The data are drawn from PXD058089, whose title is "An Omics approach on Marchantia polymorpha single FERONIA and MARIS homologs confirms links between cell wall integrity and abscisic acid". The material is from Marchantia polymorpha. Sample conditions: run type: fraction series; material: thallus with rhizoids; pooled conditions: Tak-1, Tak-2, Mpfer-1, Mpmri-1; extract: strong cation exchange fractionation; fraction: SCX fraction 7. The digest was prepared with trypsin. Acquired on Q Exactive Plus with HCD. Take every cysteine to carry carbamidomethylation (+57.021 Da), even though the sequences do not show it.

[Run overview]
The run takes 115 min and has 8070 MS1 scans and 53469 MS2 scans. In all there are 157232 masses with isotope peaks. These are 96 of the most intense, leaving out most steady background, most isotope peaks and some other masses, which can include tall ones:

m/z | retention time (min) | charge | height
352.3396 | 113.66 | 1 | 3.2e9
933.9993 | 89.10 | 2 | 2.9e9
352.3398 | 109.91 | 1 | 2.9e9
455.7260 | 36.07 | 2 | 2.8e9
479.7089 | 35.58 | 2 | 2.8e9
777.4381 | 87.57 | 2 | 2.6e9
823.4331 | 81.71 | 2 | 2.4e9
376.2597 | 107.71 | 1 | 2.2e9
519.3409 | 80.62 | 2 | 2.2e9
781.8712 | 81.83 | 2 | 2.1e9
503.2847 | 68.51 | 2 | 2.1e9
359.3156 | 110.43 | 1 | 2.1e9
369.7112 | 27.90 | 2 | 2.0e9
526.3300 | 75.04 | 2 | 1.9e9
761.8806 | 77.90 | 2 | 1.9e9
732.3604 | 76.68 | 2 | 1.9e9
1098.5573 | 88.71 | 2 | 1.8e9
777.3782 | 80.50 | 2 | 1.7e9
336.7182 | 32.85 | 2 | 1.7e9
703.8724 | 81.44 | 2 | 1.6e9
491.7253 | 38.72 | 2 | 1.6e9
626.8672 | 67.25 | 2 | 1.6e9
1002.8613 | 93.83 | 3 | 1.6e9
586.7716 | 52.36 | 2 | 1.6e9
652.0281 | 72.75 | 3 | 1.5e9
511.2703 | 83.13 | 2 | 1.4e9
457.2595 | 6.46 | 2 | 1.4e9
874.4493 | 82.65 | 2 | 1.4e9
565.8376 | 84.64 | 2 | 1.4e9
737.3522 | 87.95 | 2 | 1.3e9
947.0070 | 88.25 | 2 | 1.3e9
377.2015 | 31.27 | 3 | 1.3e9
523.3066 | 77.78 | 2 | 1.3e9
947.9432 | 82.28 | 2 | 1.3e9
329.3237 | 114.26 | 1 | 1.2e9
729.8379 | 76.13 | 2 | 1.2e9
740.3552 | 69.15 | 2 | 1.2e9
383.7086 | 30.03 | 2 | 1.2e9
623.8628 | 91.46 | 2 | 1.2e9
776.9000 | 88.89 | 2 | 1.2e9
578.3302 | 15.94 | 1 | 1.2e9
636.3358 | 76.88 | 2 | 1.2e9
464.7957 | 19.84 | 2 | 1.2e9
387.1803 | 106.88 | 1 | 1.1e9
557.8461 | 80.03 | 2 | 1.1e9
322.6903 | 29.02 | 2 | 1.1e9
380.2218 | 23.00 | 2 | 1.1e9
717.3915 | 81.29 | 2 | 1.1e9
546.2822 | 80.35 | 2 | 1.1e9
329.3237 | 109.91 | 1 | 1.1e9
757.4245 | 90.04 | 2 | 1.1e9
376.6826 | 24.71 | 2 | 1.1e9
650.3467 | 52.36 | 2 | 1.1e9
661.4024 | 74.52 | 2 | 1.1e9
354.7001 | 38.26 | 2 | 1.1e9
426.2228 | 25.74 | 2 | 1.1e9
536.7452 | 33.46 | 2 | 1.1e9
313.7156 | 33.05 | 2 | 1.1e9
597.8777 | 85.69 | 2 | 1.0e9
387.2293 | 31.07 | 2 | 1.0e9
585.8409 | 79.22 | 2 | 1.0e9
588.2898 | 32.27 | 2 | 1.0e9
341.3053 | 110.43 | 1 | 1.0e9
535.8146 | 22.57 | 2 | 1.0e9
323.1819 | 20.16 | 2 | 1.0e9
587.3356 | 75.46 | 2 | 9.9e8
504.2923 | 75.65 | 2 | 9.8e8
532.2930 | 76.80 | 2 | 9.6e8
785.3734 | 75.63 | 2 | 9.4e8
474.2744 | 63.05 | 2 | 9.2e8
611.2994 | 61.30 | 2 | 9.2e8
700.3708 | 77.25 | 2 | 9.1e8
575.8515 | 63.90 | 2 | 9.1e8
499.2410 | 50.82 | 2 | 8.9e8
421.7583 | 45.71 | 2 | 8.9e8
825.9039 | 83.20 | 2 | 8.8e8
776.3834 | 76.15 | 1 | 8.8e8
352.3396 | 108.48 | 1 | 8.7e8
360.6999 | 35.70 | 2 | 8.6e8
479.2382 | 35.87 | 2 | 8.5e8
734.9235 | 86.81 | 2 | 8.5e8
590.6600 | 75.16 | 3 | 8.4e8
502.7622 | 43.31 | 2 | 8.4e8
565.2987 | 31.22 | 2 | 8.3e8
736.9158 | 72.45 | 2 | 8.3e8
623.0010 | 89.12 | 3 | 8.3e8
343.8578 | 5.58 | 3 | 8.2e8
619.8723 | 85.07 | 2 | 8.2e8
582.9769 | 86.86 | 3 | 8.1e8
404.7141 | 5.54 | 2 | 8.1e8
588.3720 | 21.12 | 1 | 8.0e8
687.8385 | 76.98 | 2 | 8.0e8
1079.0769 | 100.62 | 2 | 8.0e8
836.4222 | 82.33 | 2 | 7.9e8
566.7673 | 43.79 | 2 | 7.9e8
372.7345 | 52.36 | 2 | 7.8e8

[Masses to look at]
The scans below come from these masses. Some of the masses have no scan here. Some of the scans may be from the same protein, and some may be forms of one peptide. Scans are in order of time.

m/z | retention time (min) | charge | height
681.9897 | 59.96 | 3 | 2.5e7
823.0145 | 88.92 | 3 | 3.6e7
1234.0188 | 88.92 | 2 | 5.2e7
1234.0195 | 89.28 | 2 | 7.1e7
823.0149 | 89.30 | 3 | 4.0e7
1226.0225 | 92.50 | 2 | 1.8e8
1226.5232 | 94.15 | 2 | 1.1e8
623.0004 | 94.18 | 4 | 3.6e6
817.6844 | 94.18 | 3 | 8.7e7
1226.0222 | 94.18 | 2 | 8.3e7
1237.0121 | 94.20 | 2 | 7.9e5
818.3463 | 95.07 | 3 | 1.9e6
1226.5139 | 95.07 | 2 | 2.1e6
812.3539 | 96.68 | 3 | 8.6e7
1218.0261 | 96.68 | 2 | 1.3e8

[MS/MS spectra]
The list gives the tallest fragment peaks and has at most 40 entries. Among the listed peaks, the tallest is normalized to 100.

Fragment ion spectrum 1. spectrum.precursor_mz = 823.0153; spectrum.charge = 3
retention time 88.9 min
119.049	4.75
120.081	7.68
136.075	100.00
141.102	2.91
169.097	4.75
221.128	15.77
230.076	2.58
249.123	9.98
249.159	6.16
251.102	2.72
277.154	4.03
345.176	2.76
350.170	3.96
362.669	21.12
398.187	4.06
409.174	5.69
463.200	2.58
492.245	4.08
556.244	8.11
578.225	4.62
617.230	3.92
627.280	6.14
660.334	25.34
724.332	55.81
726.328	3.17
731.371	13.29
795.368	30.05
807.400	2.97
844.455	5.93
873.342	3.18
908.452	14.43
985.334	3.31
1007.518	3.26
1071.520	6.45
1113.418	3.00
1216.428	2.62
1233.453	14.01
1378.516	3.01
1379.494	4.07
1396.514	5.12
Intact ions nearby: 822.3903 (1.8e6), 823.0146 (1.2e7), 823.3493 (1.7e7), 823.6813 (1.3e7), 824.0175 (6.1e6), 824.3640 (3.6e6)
Leading candidate: TFTFDNM(ox)MNDYYIAPAFM(ox)DK [fairly confident, 95%] or TFTFDNMM(ox)NDYYIAPAFM(ox)DK [doubtful, 5%]
From: Ribulose bisphosphate carboxylase/oxygenase activase, chloroplastic (AXG93_3242s1460, A0A176WIP6)
Interpreted peaks for the leading candidate:
409.174 → y(3)
556.244 → y(4)
627.280 → y(5)
724.332 → y(6)
362.669 → y(6)²⁺
795.368 → y(7)
398.187 → y(7)²⁺
908.452 → y(8)
1071.520 → y(9)
249.123 → b(2)
350.170 → b(3)
873.342 → b(7)
1233.453 → b(10)
1396.514 → b(11)
345.176 → y(3)-CH4SO
492.245 → y(4)-CH4SO
660.334 → y(6)-CH4SO
731.371 → y(7)-CH4SO
844.455 → y(8)-CH4SO
1007.518 → y(9)-CH4SO
1216.428 → b(10)-NH3
1378.516 → b(11)-H2O
1379.494 → b(11)-NH3
221.128 → a(2)
141.102 → int AP-CO
169.097 → int AP
230.076 → int DN
249.159 → int YI-CO
277.154 → int YI
463.200 → int PAFM(ox)
578.225 → int PAFM(ox)D
120.081 → imm(F)
136.075 → imm(Y)

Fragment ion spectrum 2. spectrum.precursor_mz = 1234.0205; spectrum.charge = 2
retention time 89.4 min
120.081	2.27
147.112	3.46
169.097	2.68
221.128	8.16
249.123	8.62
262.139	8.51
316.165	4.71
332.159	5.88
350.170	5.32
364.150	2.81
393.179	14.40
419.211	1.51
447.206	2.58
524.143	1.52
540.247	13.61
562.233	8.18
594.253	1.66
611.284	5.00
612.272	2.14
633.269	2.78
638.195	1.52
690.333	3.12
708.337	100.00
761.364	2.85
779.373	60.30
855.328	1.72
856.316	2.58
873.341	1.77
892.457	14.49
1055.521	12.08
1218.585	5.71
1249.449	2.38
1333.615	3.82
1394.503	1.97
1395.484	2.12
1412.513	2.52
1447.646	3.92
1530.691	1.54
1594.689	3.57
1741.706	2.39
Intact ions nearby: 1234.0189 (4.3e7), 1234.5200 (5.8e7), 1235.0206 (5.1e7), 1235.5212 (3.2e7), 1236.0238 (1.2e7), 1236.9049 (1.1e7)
Same neutral mass as scan 1, in a different charge state and at about the same time. A modification may sit on another residue here, which would move the fragments between the two sites. Recurring here: scan 1's b(2), b(3) and b(7).
Leading candidate: TFTFDNM(ox)M(ox)NDYYIAPAFMDK [confident, 99%]
From: Ribulose bisphosphate carboxylase/oxygenase activase, chloroplastic (AXG93_3242s1460, A0A176WIP6)
Interpreted peaks:
147.112 → y(1)
262.139 → y(2)
393.179 → y(3)
540.247 → y(4)
611.284 → y(5)
708.337 → y(6)
779.373 → y(7)
892.457 → y(8)
1055.521 → y(9)
1218.585 → y(10)
1333.615 → y(11)
1447.646 → y(12)
1594.689 → y(13)
249.123 → b(2)
350.170 → b(3)
873.341 → b(7)
1249.449 → b(10)
1412.513 → b(11)
690.333 → y(6)-H2O
761.364 → y(7)-H2O
1530.691 → y(13)-CH4SO
332.159 → b(3)-H2O
594.253 → b(5)-H2O
855.328 → b(7)-H2O
856.316 → b(7)-NH3
1394.503 → b(11)-H2O
1395.484 → b(11)-NH3
221.128 → a(2)
169.097 → int AP
316.165 → int PAF
364.150 → int TFD
447.206 → int PAFM
524.143 → int DNM(ox)M(ox)
562.233 → int PAFMD
120.081 → imm(F)

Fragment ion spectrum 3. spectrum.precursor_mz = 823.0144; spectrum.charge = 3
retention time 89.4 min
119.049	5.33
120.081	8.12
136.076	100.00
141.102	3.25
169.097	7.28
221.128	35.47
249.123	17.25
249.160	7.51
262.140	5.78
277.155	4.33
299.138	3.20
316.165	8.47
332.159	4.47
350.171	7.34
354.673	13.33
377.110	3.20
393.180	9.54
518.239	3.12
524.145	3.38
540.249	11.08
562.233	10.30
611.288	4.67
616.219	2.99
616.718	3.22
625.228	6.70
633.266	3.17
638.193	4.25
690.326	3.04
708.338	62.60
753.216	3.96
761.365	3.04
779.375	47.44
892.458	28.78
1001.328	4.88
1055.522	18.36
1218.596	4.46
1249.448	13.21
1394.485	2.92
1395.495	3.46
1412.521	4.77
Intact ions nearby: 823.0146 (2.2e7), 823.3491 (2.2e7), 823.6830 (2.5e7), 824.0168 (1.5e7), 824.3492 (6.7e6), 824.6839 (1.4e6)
The same neutral mass as scan 2, in a different charge state and at about the same time. The peaks in common include that scan's y(3), y(4), y(5), y(6), y(7), y(8), y(9) and y(10).
Leading candidate: TFTFDNM(ox)M(ox)NDYYIAPAFMDK [confident, 99%]
From: Ribulose bisphosphate carboxylase/oxygenase activase, chloroplastic (AXG93_3242s1460, A0A176WIP6)
Interpreted peaks:
262.140 → y(2)
393.180 → y(3)
540.249 → y(4)
611.288 → y(5)
708.338 → y(6)
354.673 → y(6)²⁺
779.375 → y(7)
892.458 → y(8)
1055.522 → y(9)
1218.596 → y(10)
249.123 → b(2)
350.171 → b(3)
1249.448 → b(10)
1412.521 → b(11)
690.326 → y(6)-H2O
761.365 → y(7)-H2O
332.159 → b(3)-H2O
1395.495 → b(11)-NH3
221.128 → a(2)
141.102 → int AP-CO
169.097 → int AP
249.160 → int YI-CO
277.155 → int YI
316.165 → int PAF
377.110 → int DNM(ox)
524.145 → int DNM(ox)M(ox)
562.233 → int PAFMD
120.081 → imm(F)
136.076 → imm(Y)

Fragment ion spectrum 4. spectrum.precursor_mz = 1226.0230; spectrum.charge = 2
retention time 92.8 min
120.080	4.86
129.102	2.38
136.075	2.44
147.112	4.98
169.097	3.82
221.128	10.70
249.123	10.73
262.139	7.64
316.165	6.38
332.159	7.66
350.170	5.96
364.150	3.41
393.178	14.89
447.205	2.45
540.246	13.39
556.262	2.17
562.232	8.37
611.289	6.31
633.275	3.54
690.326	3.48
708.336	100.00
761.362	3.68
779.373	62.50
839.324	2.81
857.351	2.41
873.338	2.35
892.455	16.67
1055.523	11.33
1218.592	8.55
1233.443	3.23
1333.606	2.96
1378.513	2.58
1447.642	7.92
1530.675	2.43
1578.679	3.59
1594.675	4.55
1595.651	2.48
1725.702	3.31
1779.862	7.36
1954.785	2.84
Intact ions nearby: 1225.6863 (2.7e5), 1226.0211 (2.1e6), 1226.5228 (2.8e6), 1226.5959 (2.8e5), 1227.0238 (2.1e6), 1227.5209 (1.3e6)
Compared with scan 3, the neutral mass is about 15.99 Da lighter. Recurring here: scan 3's y(3), y(4), y(5), y(6), y(7), y(8), y(9) and y(10). Shifted by that mass: scan 3's b(10) to 1233.443.
Leading candidate: TFTFDNMM(ox)NDYYIAPAFMDK [tentative, 60%] or TFTFDNM(ox)MNDYYIAPAFMDK [tentative, 40%]
From: Ribulose bisphosphate carboxylase/oxygenase activase, chloroplastic (AXG93_3242s1460, A0A176WIP6)
Interpreted peaks for the leading candidate:
147.112 → y(1)
262.139 → y(2)
393.178 → y(3)
540.246 → y(4)
611.289 → y(5)
708.336 → y(6)
779.373 → y(7)
892.455 → y(8)
1055.523 → y(9)
1218.592 → y(10)
1333.606 → y(11)
1447.642 → y(12)
1594.675 → y(13)
1954.785 → y(16)
249.123 → b(2)
350.170 → b(3)
857.351 → b(7)
1233.443 → b(10)
129.102 → y(1)-H2O
690.326 → y(6)-H2O
761.362 → y(7)-H2O
332.159 → b(3)-H2O
1378.513 → b(11)-H2O
221.128 → a(2)
169.097 → int AP
316.165 → int PAF
364.150 → int TFD
447.205 → int PAFM
562.232 → int PAFMD
120.080 → imm(F)
136.075 → imm(Y)

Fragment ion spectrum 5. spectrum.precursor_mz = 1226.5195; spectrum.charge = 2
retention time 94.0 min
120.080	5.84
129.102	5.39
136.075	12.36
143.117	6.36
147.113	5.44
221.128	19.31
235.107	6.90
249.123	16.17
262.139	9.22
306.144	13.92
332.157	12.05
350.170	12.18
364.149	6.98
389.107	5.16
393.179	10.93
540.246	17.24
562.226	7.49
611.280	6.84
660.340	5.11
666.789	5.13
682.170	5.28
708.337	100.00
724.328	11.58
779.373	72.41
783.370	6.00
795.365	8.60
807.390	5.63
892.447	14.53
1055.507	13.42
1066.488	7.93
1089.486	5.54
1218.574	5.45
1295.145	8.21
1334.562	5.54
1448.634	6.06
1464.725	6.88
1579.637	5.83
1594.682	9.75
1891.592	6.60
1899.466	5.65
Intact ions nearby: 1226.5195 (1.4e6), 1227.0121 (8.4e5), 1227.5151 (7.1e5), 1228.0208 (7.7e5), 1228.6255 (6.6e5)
Leading candidate: TFTFDNMM(ox)NDYYIAPAFMDK via the M+1 peak [fairly confident, 85%] or other [doubtful, 15%]
From: Ribulose bisphosphate carboxylase/oxygenase activase, chloroplastic (AXG93_3242s1460, A0A176WIP6)
Interpreted peaks:
147.113 → y(1)
262.139 → y(2)
393.179 → y(3)
540.246 → y(4)
611.280 → y(5)
708.337 → y(6)
779.373 → y(7)
892.447 → y(8)
1055.507 → y(9)
1218.574 → y(10)
724.328 → y(12)²⁺
1594.682 → y(13)
249.123 → b(2)
350.170 → b(3)
129.102 → y(1)-H2O
332.157 → b(3)-H2O
221.128 → a(2)
364.149 → int TFD
562.226 → int PAFMD
120.080 → imm(F)
136.075 → imm(Y)

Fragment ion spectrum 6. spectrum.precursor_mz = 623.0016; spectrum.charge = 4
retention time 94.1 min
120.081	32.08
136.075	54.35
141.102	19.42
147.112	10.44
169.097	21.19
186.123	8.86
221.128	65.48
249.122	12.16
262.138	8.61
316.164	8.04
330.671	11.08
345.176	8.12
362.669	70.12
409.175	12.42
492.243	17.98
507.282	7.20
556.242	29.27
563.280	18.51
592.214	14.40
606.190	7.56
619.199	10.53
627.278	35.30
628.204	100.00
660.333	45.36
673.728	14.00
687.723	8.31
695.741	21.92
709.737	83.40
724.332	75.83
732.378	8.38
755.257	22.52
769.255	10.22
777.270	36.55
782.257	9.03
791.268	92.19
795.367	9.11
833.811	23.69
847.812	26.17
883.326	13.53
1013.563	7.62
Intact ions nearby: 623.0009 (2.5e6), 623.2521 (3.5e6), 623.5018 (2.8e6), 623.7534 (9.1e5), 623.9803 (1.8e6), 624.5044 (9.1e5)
Leading candidate: TFTFDNMMNDYYIAPAFM(ox)DK and a calcium ion in place of two protons (+37.947 Da), position not fixed by the fragments [tentative, 40%] or other [tentative, 60%]
From: Ribulose bisphosphate carboxylase/oxygenase activase, chloroplastic (AXG93_3242s1460, A0A176WIP6), if the peptide is right
Interpreted peaks:
147.112 → y(1)
262.138 → y(2)
409.175 → y(3)
556.242 → y(4)
627.278 → y(5)
724.332 → y(6)
362.669 → y(6)²⁺
795.367 → y(7)
249.122 → b(2)
345.176 → y(3)-CH4SO
492.243 → y(4)-CH4SO
563.280 → y(5)-CH4SO
660.333 → y(6)-CH4SO
330.671 → y(6)-CH4SO²⁺
221.128 → a(2)
316.164 → int PAF
120.081 → imm(F)
136.075 → imm(Y)

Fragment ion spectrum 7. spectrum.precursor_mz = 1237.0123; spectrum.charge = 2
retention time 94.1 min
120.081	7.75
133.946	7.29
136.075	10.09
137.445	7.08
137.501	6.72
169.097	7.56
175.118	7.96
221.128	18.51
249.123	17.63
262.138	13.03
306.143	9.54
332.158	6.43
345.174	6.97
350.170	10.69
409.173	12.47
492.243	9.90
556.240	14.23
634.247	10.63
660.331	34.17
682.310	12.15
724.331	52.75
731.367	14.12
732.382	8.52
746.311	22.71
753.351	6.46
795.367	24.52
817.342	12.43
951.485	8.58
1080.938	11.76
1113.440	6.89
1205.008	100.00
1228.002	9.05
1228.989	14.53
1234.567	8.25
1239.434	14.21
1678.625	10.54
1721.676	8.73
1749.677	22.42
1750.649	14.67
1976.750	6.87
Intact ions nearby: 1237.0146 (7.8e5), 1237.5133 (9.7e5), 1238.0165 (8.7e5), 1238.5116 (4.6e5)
Leading candidate: TFTFDNMMNDYYIAPAFM(ox)DK with a sodium ion in place of a proton (+21.982 Da) (unlocalised) [tentative, 40%] or other [tentative, 60%]
From: Ribulose bisphosphate carboxylase/oxygenase activase, chloroplastic (AXG93_3242s1460, A0A176WIP6), if the peptide is right
Interpreted peaks:
262.138 → y(2)
409.173 → y(3)
556.240 → y(4)
724.331 → y(6)
795.367 → y(7)
1234.567 → y(10)
1976.750 → y(16)
249.123 → b(2)
350.170 → b(3)
1239.434 → b(10)
1678.625 → b(13)
1749.677 → b(14)
345.174 → y(3)-CH4SO
492.243 → y(4)-CH4SO
660.331 → y(6)-CH4SO
731.367 → y(7)-CH4SO
332.158 → b(3)-H2O
221.128 → a(2)
1721.676 → a(14)
1205.008 → precursor-CH4SO²⁺
1228.002 → precursor-H2O²⁺
169.097 → int AP
120.081 → imm(F)
136.075 → imm(Y)

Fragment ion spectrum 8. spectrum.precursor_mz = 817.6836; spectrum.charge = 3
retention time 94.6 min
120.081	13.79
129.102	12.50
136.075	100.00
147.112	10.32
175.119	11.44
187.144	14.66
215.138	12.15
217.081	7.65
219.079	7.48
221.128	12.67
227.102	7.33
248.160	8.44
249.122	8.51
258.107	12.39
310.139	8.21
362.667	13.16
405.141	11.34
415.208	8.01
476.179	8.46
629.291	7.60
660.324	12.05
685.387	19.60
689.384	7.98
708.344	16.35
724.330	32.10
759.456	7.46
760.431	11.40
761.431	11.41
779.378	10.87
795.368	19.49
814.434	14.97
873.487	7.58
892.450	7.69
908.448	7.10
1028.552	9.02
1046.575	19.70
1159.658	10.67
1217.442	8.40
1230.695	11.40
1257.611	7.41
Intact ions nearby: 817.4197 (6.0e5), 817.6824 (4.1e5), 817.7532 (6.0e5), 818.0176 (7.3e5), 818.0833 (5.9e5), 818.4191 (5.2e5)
Against scan 1, this peptide measures about 16.00 Da lighter. Recurring here: that scan's b(2), y(6), y(6)²⁺, y(7) and y(8). Moved by the same mass: that scan's b(10) to 1217.442.
Leading candidate: TFTFDNMMNDYYIAPAFM(ox)DK [fairly confident, 90%]
From: Ribulose bisphosphate carboxylase/oxygenase activase, chloroplastic (AXG93_3242s1460, A0A176WIP6)
Interpreted peaks:
147.112 → y(1)
724.330 → y(6)
362.667 → y(6)²⁺
795.368 → y(7)
908.448 → y(8)
249.122 → b(2)
1217.442 → b(10)
129.102 → y(1)-H2O
221.128 → a(2)
120.081 → imm(F)
136.075 → imm(Y)

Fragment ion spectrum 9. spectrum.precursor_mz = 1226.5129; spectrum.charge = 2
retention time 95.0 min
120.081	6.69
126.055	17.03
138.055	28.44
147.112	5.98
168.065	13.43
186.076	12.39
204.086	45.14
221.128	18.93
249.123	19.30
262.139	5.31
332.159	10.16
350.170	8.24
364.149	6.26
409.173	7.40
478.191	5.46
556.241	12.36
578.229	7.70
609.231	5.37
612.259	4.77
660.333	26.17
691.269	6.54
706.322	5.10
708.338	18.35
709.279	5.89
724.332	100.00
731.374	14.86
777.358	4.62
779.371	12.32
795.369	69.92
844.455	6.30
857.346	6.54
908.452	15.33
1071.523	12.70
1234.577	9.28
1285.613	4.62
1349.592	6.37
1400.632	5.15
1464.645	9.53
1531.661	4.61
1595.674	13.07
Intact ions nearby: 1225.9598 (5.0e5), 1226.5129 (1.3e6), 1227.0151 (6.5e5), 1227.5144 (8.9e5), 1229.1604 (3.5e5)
Against scan 8, this peptide measures about 0.98 Da heavier. The peaks in common include scan 8's b(2), y(1), y(6), y(7) and y(8).
Leading candidate: TFTFDNMMN(deam)DYYIAPAFM(ox)DK [confident, 99%]
From: Ribulose bisphosphate carboxylase/oxygenase activase, chloroplastic (AXG93_3242s1460, A0A176WIP6)
Interpreted peaks:
147.112 → y(1)
262.139 → y(2)
409.173 → y(3)
556.241 → y(4)
724.332 → y(6)
795.369 → y(7)
908.452 → y(8)
1071.523 → y(9)
1234.577 → y(10)
1349.592 → y(11)
1595.674 → y(13)
249.123 → b(2)
350.170 → b(3)
612.259 → b(5)
857.346 → b(7)
660.333 → y(6)-CH4SO
706.322 → y(6)-H2O
731.374 → y(7)-CH4SO
777.358 → y(7)-H2O
844.455 → y(8)-CH4SO
1285.613 → y(11)-CH4SO
1400.632 → y(12)-CH4SO
332.159 → b(3)-H2O
709.279 → b(6)-NH3
221.128 → a(2)
364.149 → int TFD
478.191 → int TFDN
578.229 → int PAFM(ox)D
120.081 → imm(F)

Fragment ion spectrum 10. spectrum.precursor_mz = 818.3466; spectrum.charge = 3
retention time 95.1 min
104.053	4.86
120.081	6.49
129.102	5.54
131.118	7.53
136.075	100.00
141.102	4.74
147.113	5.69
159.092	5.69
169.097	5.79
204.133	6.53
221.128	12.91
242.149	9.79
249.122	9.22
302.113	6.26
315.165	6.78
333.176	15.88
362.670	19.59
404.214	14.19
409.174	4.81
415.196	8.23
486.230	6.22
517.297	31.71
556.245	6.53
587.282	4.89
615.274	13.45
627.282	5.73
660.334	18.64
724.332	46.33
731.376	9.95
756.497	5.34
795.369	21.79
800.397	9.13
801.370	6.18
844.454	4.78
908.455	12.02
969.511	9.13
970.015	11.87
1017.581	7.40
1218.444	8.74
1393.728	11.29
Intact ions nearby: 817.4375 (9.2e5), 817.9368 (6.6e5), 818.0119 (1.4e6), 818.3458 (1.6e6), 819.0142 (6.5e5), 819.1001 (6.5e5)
Leading candidate: TFTFDN(deam)MMNDYYIAPAFM(ox)DK via the M+1 peak [tentative, 50%] or TFTFDNMMN(deam)DYYIAPAFM(ox)DK via the M+1 peak [tentative, 40%]
From: Ribulose bisphosphate carboxylase/oxygenase activase, chloroplastic (AXG93_3242s1460, A0A176WIP6)
Interpreted peaks for the leading candidate:
147.113 → y(1)
409.174 → y(3)
556.245 → y(4)
627.282 → y(5)
724.332 → y(6)
362.670 → y(6)²⁺
795.369 → y(7)
908.455 → y(8)
249.122 → b(2)
1218.444 → b(10)
129.102 → y(1)-H2O
660.334 → y(6)-CH4SO
731.376 → y(7)-CH4SO
844.454 → y(8)-CH4SO
221.128 → a(2)
141.102 → int AP-CO
169.097 → int AP
104.053 → imm(M)
120.081 → imm(F)
136.075 → imm(Y)

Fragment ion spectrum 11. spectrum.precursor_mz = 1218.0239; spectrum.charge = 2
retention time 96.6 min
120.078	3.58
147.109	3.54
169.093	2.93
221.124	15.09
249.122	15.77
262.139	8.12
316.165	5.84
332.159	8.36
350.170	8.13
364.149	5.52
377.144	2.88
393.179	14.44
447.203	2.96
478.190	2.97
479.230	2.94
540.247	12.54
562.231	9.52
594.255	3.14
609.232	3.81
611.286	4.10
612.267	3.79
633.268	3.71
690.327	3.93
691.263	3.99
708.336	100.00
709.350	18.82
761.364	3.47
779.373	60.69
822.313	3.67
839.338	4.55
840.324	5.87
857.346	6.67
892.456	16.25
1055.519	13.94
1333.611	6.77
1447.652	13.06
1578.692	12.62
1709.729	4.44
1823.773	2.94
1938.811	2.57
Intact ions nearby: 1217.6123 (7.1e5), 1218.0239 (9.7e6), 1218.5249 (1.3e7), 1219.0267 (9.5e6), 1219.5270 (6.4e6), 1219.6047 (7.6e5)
Relative to scan 8, the neutral mass is about 16.00 Da lighter. Shared peaks include that scan's b(2). Moved by the same mass: scan 8's y(6) to 708.336, y(7) to 779.373, y(8) to 892.456.
Leading candidate: TFTFDNMMNDYYIAPAFMDK [confident, 99%]
From: Ribulose bisphosphate carboxylase/oxygenase activase, chloroplastic (AXG93_3242s1460, A0A176WIP6)
Interpreted peaks:
262.139 → y(2)
393.179 → y(3)
540.247 → y(4)
611.286 → y(5)
708.336 → y(6)
779.373 → y(7)
892.456 → y(8)
1055.519 → y(9)
1333.611 → y(11)
1447.652 → y(12)
1578.692 → y(13)
1709.729 → y(14)
1823.773 → y(15)
1938.811 → y(16)
249.122 → b(2)
350.170 → b(3)
612.267 → b(5)
857.346 → b(7)
690.327 → y(6)-H2O
761.364 → y(7)-H2O
332.159 → b(3)-H2O
479.230 → b(4)-H2O
594.255 → b(5)-H2O
839.338 → b(7)-H2O
840.324 → b(7)-NH3
316.165 → int PAF
364.149 → int TFD
377.144 → int FDN
447.203 → int PAFM
478.190 → int TFDN
562.231 → int PAFMD

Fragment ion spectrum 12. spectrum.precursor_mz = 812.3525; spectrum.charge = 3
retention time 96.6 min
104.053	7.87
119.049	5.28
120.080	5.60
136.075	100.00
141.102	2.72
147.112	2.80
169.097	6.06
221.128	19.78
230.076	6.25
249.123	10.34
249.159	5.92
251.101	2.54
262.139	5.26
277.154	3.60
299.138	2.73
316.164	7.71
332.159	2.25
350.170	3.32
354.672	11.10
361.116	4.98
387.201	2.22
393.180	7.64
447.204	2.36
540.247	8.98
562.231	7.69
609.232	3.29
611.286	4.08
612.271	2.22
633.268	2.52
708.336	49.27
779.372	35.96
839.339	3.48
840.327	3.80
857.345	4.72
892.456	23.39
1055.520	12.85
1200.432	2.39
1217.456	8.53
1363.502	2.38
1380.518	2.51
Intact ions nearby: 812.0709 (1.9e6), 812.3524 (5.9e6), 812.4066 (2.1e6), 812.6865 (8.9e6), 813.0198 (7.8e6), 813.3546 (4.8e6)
The same neutral mass as scan 11, at another charge and at about the same time. Shared peaks include that scan's y(2), y(3), y(4), y(5), y(6), y(7), y(8) and y(9).
Leading candidate: TFTFDNMMNDYYIAPAFMDK [confident, 99%]
From: Ribulose bisphosphate carboxylase/oxygenase activase, chloroplastic (AXG93_3242s1460, A0A176WIP6)
Interpreted peaks:
147.112 → y(1)
262.139 → y(2)
393.180 → y(3)
540.247 → y(4)
611.286 → y(5)
708.336 → y(6)
354.672 → y(6)²⁺
779.372 → y(7)
892.456 → y(8)
1055.520 → y(9)
249.123 → b(2)
350.170 → b(3)
857.345 → b(7)
1217.456 → b(10)
1380.518 → b(11)
332.159 → b(3)-H2O
839.339 → b(7)-H2O
840.327 → b(7)-NH3
1200.432 → b(10)-NH3
1363.502 → b(11)-NH3
221.128 → a(2)
141.102 → int AP-CO
169.097 → int AP
230.076 → int DN
249.159 → int YI-CO
277.154 → int YI
316.164 → int PAF
361.116 → int DNM
387.201 → int APAF
447.204 → int PAFM
562.231 → int PAFMD
104.053 → imm(M)
120.080 → imm(F)
136.075 → imm(Y)

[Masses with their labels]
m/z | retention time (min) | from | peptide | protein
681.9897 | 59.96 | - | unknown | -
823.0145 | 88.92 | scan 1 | TFTFDNM(ox)MNDYYIAPAFM(ox)DK (site uncertain) | Ribulose bisphosphate carboxylase/oxygenase activase, chloroplastic (A0A176WIP6)
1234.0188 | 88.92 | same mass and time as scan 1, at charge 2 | TFTFDNM(ox)MNDYYIAPAFM(ox)DK (site uncertain) | Ribulose bisphosphate carboxylase/oxygenase activase, chloroplastic (A0A176WIP6)
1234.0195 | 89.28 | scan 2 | TFTFDNM(ox)M(ox)NDYYIAPAFMDK | Ribulose bisphosphate carboxylase/oxygenase activase, chloroplastic (A0A176WIP6)
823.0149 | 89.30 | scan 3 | TFTFDNM(ox)M(ox)NDYYIAPAFMDK | Ribulose bisphosphate carboxylase/oxygenase activase, chloroplastic (A0A176WIP6)
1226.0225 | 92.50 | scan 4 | TFTFDNMM(ox)NDYYIAPAFMDK (site uncertain) | Ribulose bisphosphate carboxylase/oxygenase activase, chloroplastic (A0A176WIP6)
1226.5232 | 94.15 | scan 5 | TFTFDNMM(ox)NDYYIAPAFMDK via the M+1 peak | Ribulose bisphosphate carboxylase/oxygenase activase, chloroplastic (A0A176WIP6)
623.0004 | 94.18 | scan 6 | TFTFDNMMNDYYIAPAFM(ox)DK with a calcium ion in place of two protons (+37.947 Da) (unlocalised) (only a guess) | Ribulose bisphosphate carboxylase/oxygenase activase, chloroplastic (A0A176WIP6), if the peptide is right
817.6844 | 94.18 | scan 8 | TFTFDNMMNDYYIAPAFM(ox)DK | Ribulose bisphosphate carboxylase/oxygenase activase, chloroplastic (A0A176WIP6)
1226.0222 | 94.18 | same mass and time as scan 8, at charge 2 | TFTFDNMMNDYYIAPAFM(ox)DK | Ribulose bisphosphate carboxylase/oxygenase activase, chloroplastic (A0A176WIP6)
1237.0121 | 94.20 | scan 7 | TFTFDNMMNDYYIAPAFM(ox)DK with a sodium ion in place of a proton (+21.982 Da) (unlocalised) (only a guess) | Ribulose bisphosphate carboxylase/oxygenase activase, chloroplastic (A0A176WIP6), if the peptide is right
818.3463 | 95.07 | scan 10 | TFTFDN(deam)MMNDYYIAPAFM(ox)DK via the M+1 peak (uncertain) | Ribulose bisphosphate carboxylase/oxygenase activase, chloroplastic (A0A176WIP6)
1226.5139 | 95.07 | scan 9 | TFTFDNMMN(deam)DYYIAPAFM(ox)DK | Ribulose bisphosphate carboxylase/oxygenase activase, chloroplastic (A0A176WIP6)
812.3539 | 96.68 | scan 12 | TFTFDNMMNDYYIAPAFMDK | Ribulose bisphosphate carboxylase/oxygenase activase, chloroplastic (A0A176WIP6)
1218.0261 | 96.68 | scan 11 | TFTFDNMMNDYYIAPAFMDK | Ribulose bisphosphate carboxylase/oxygenase activase, chloroplastic (A0A176WIP6)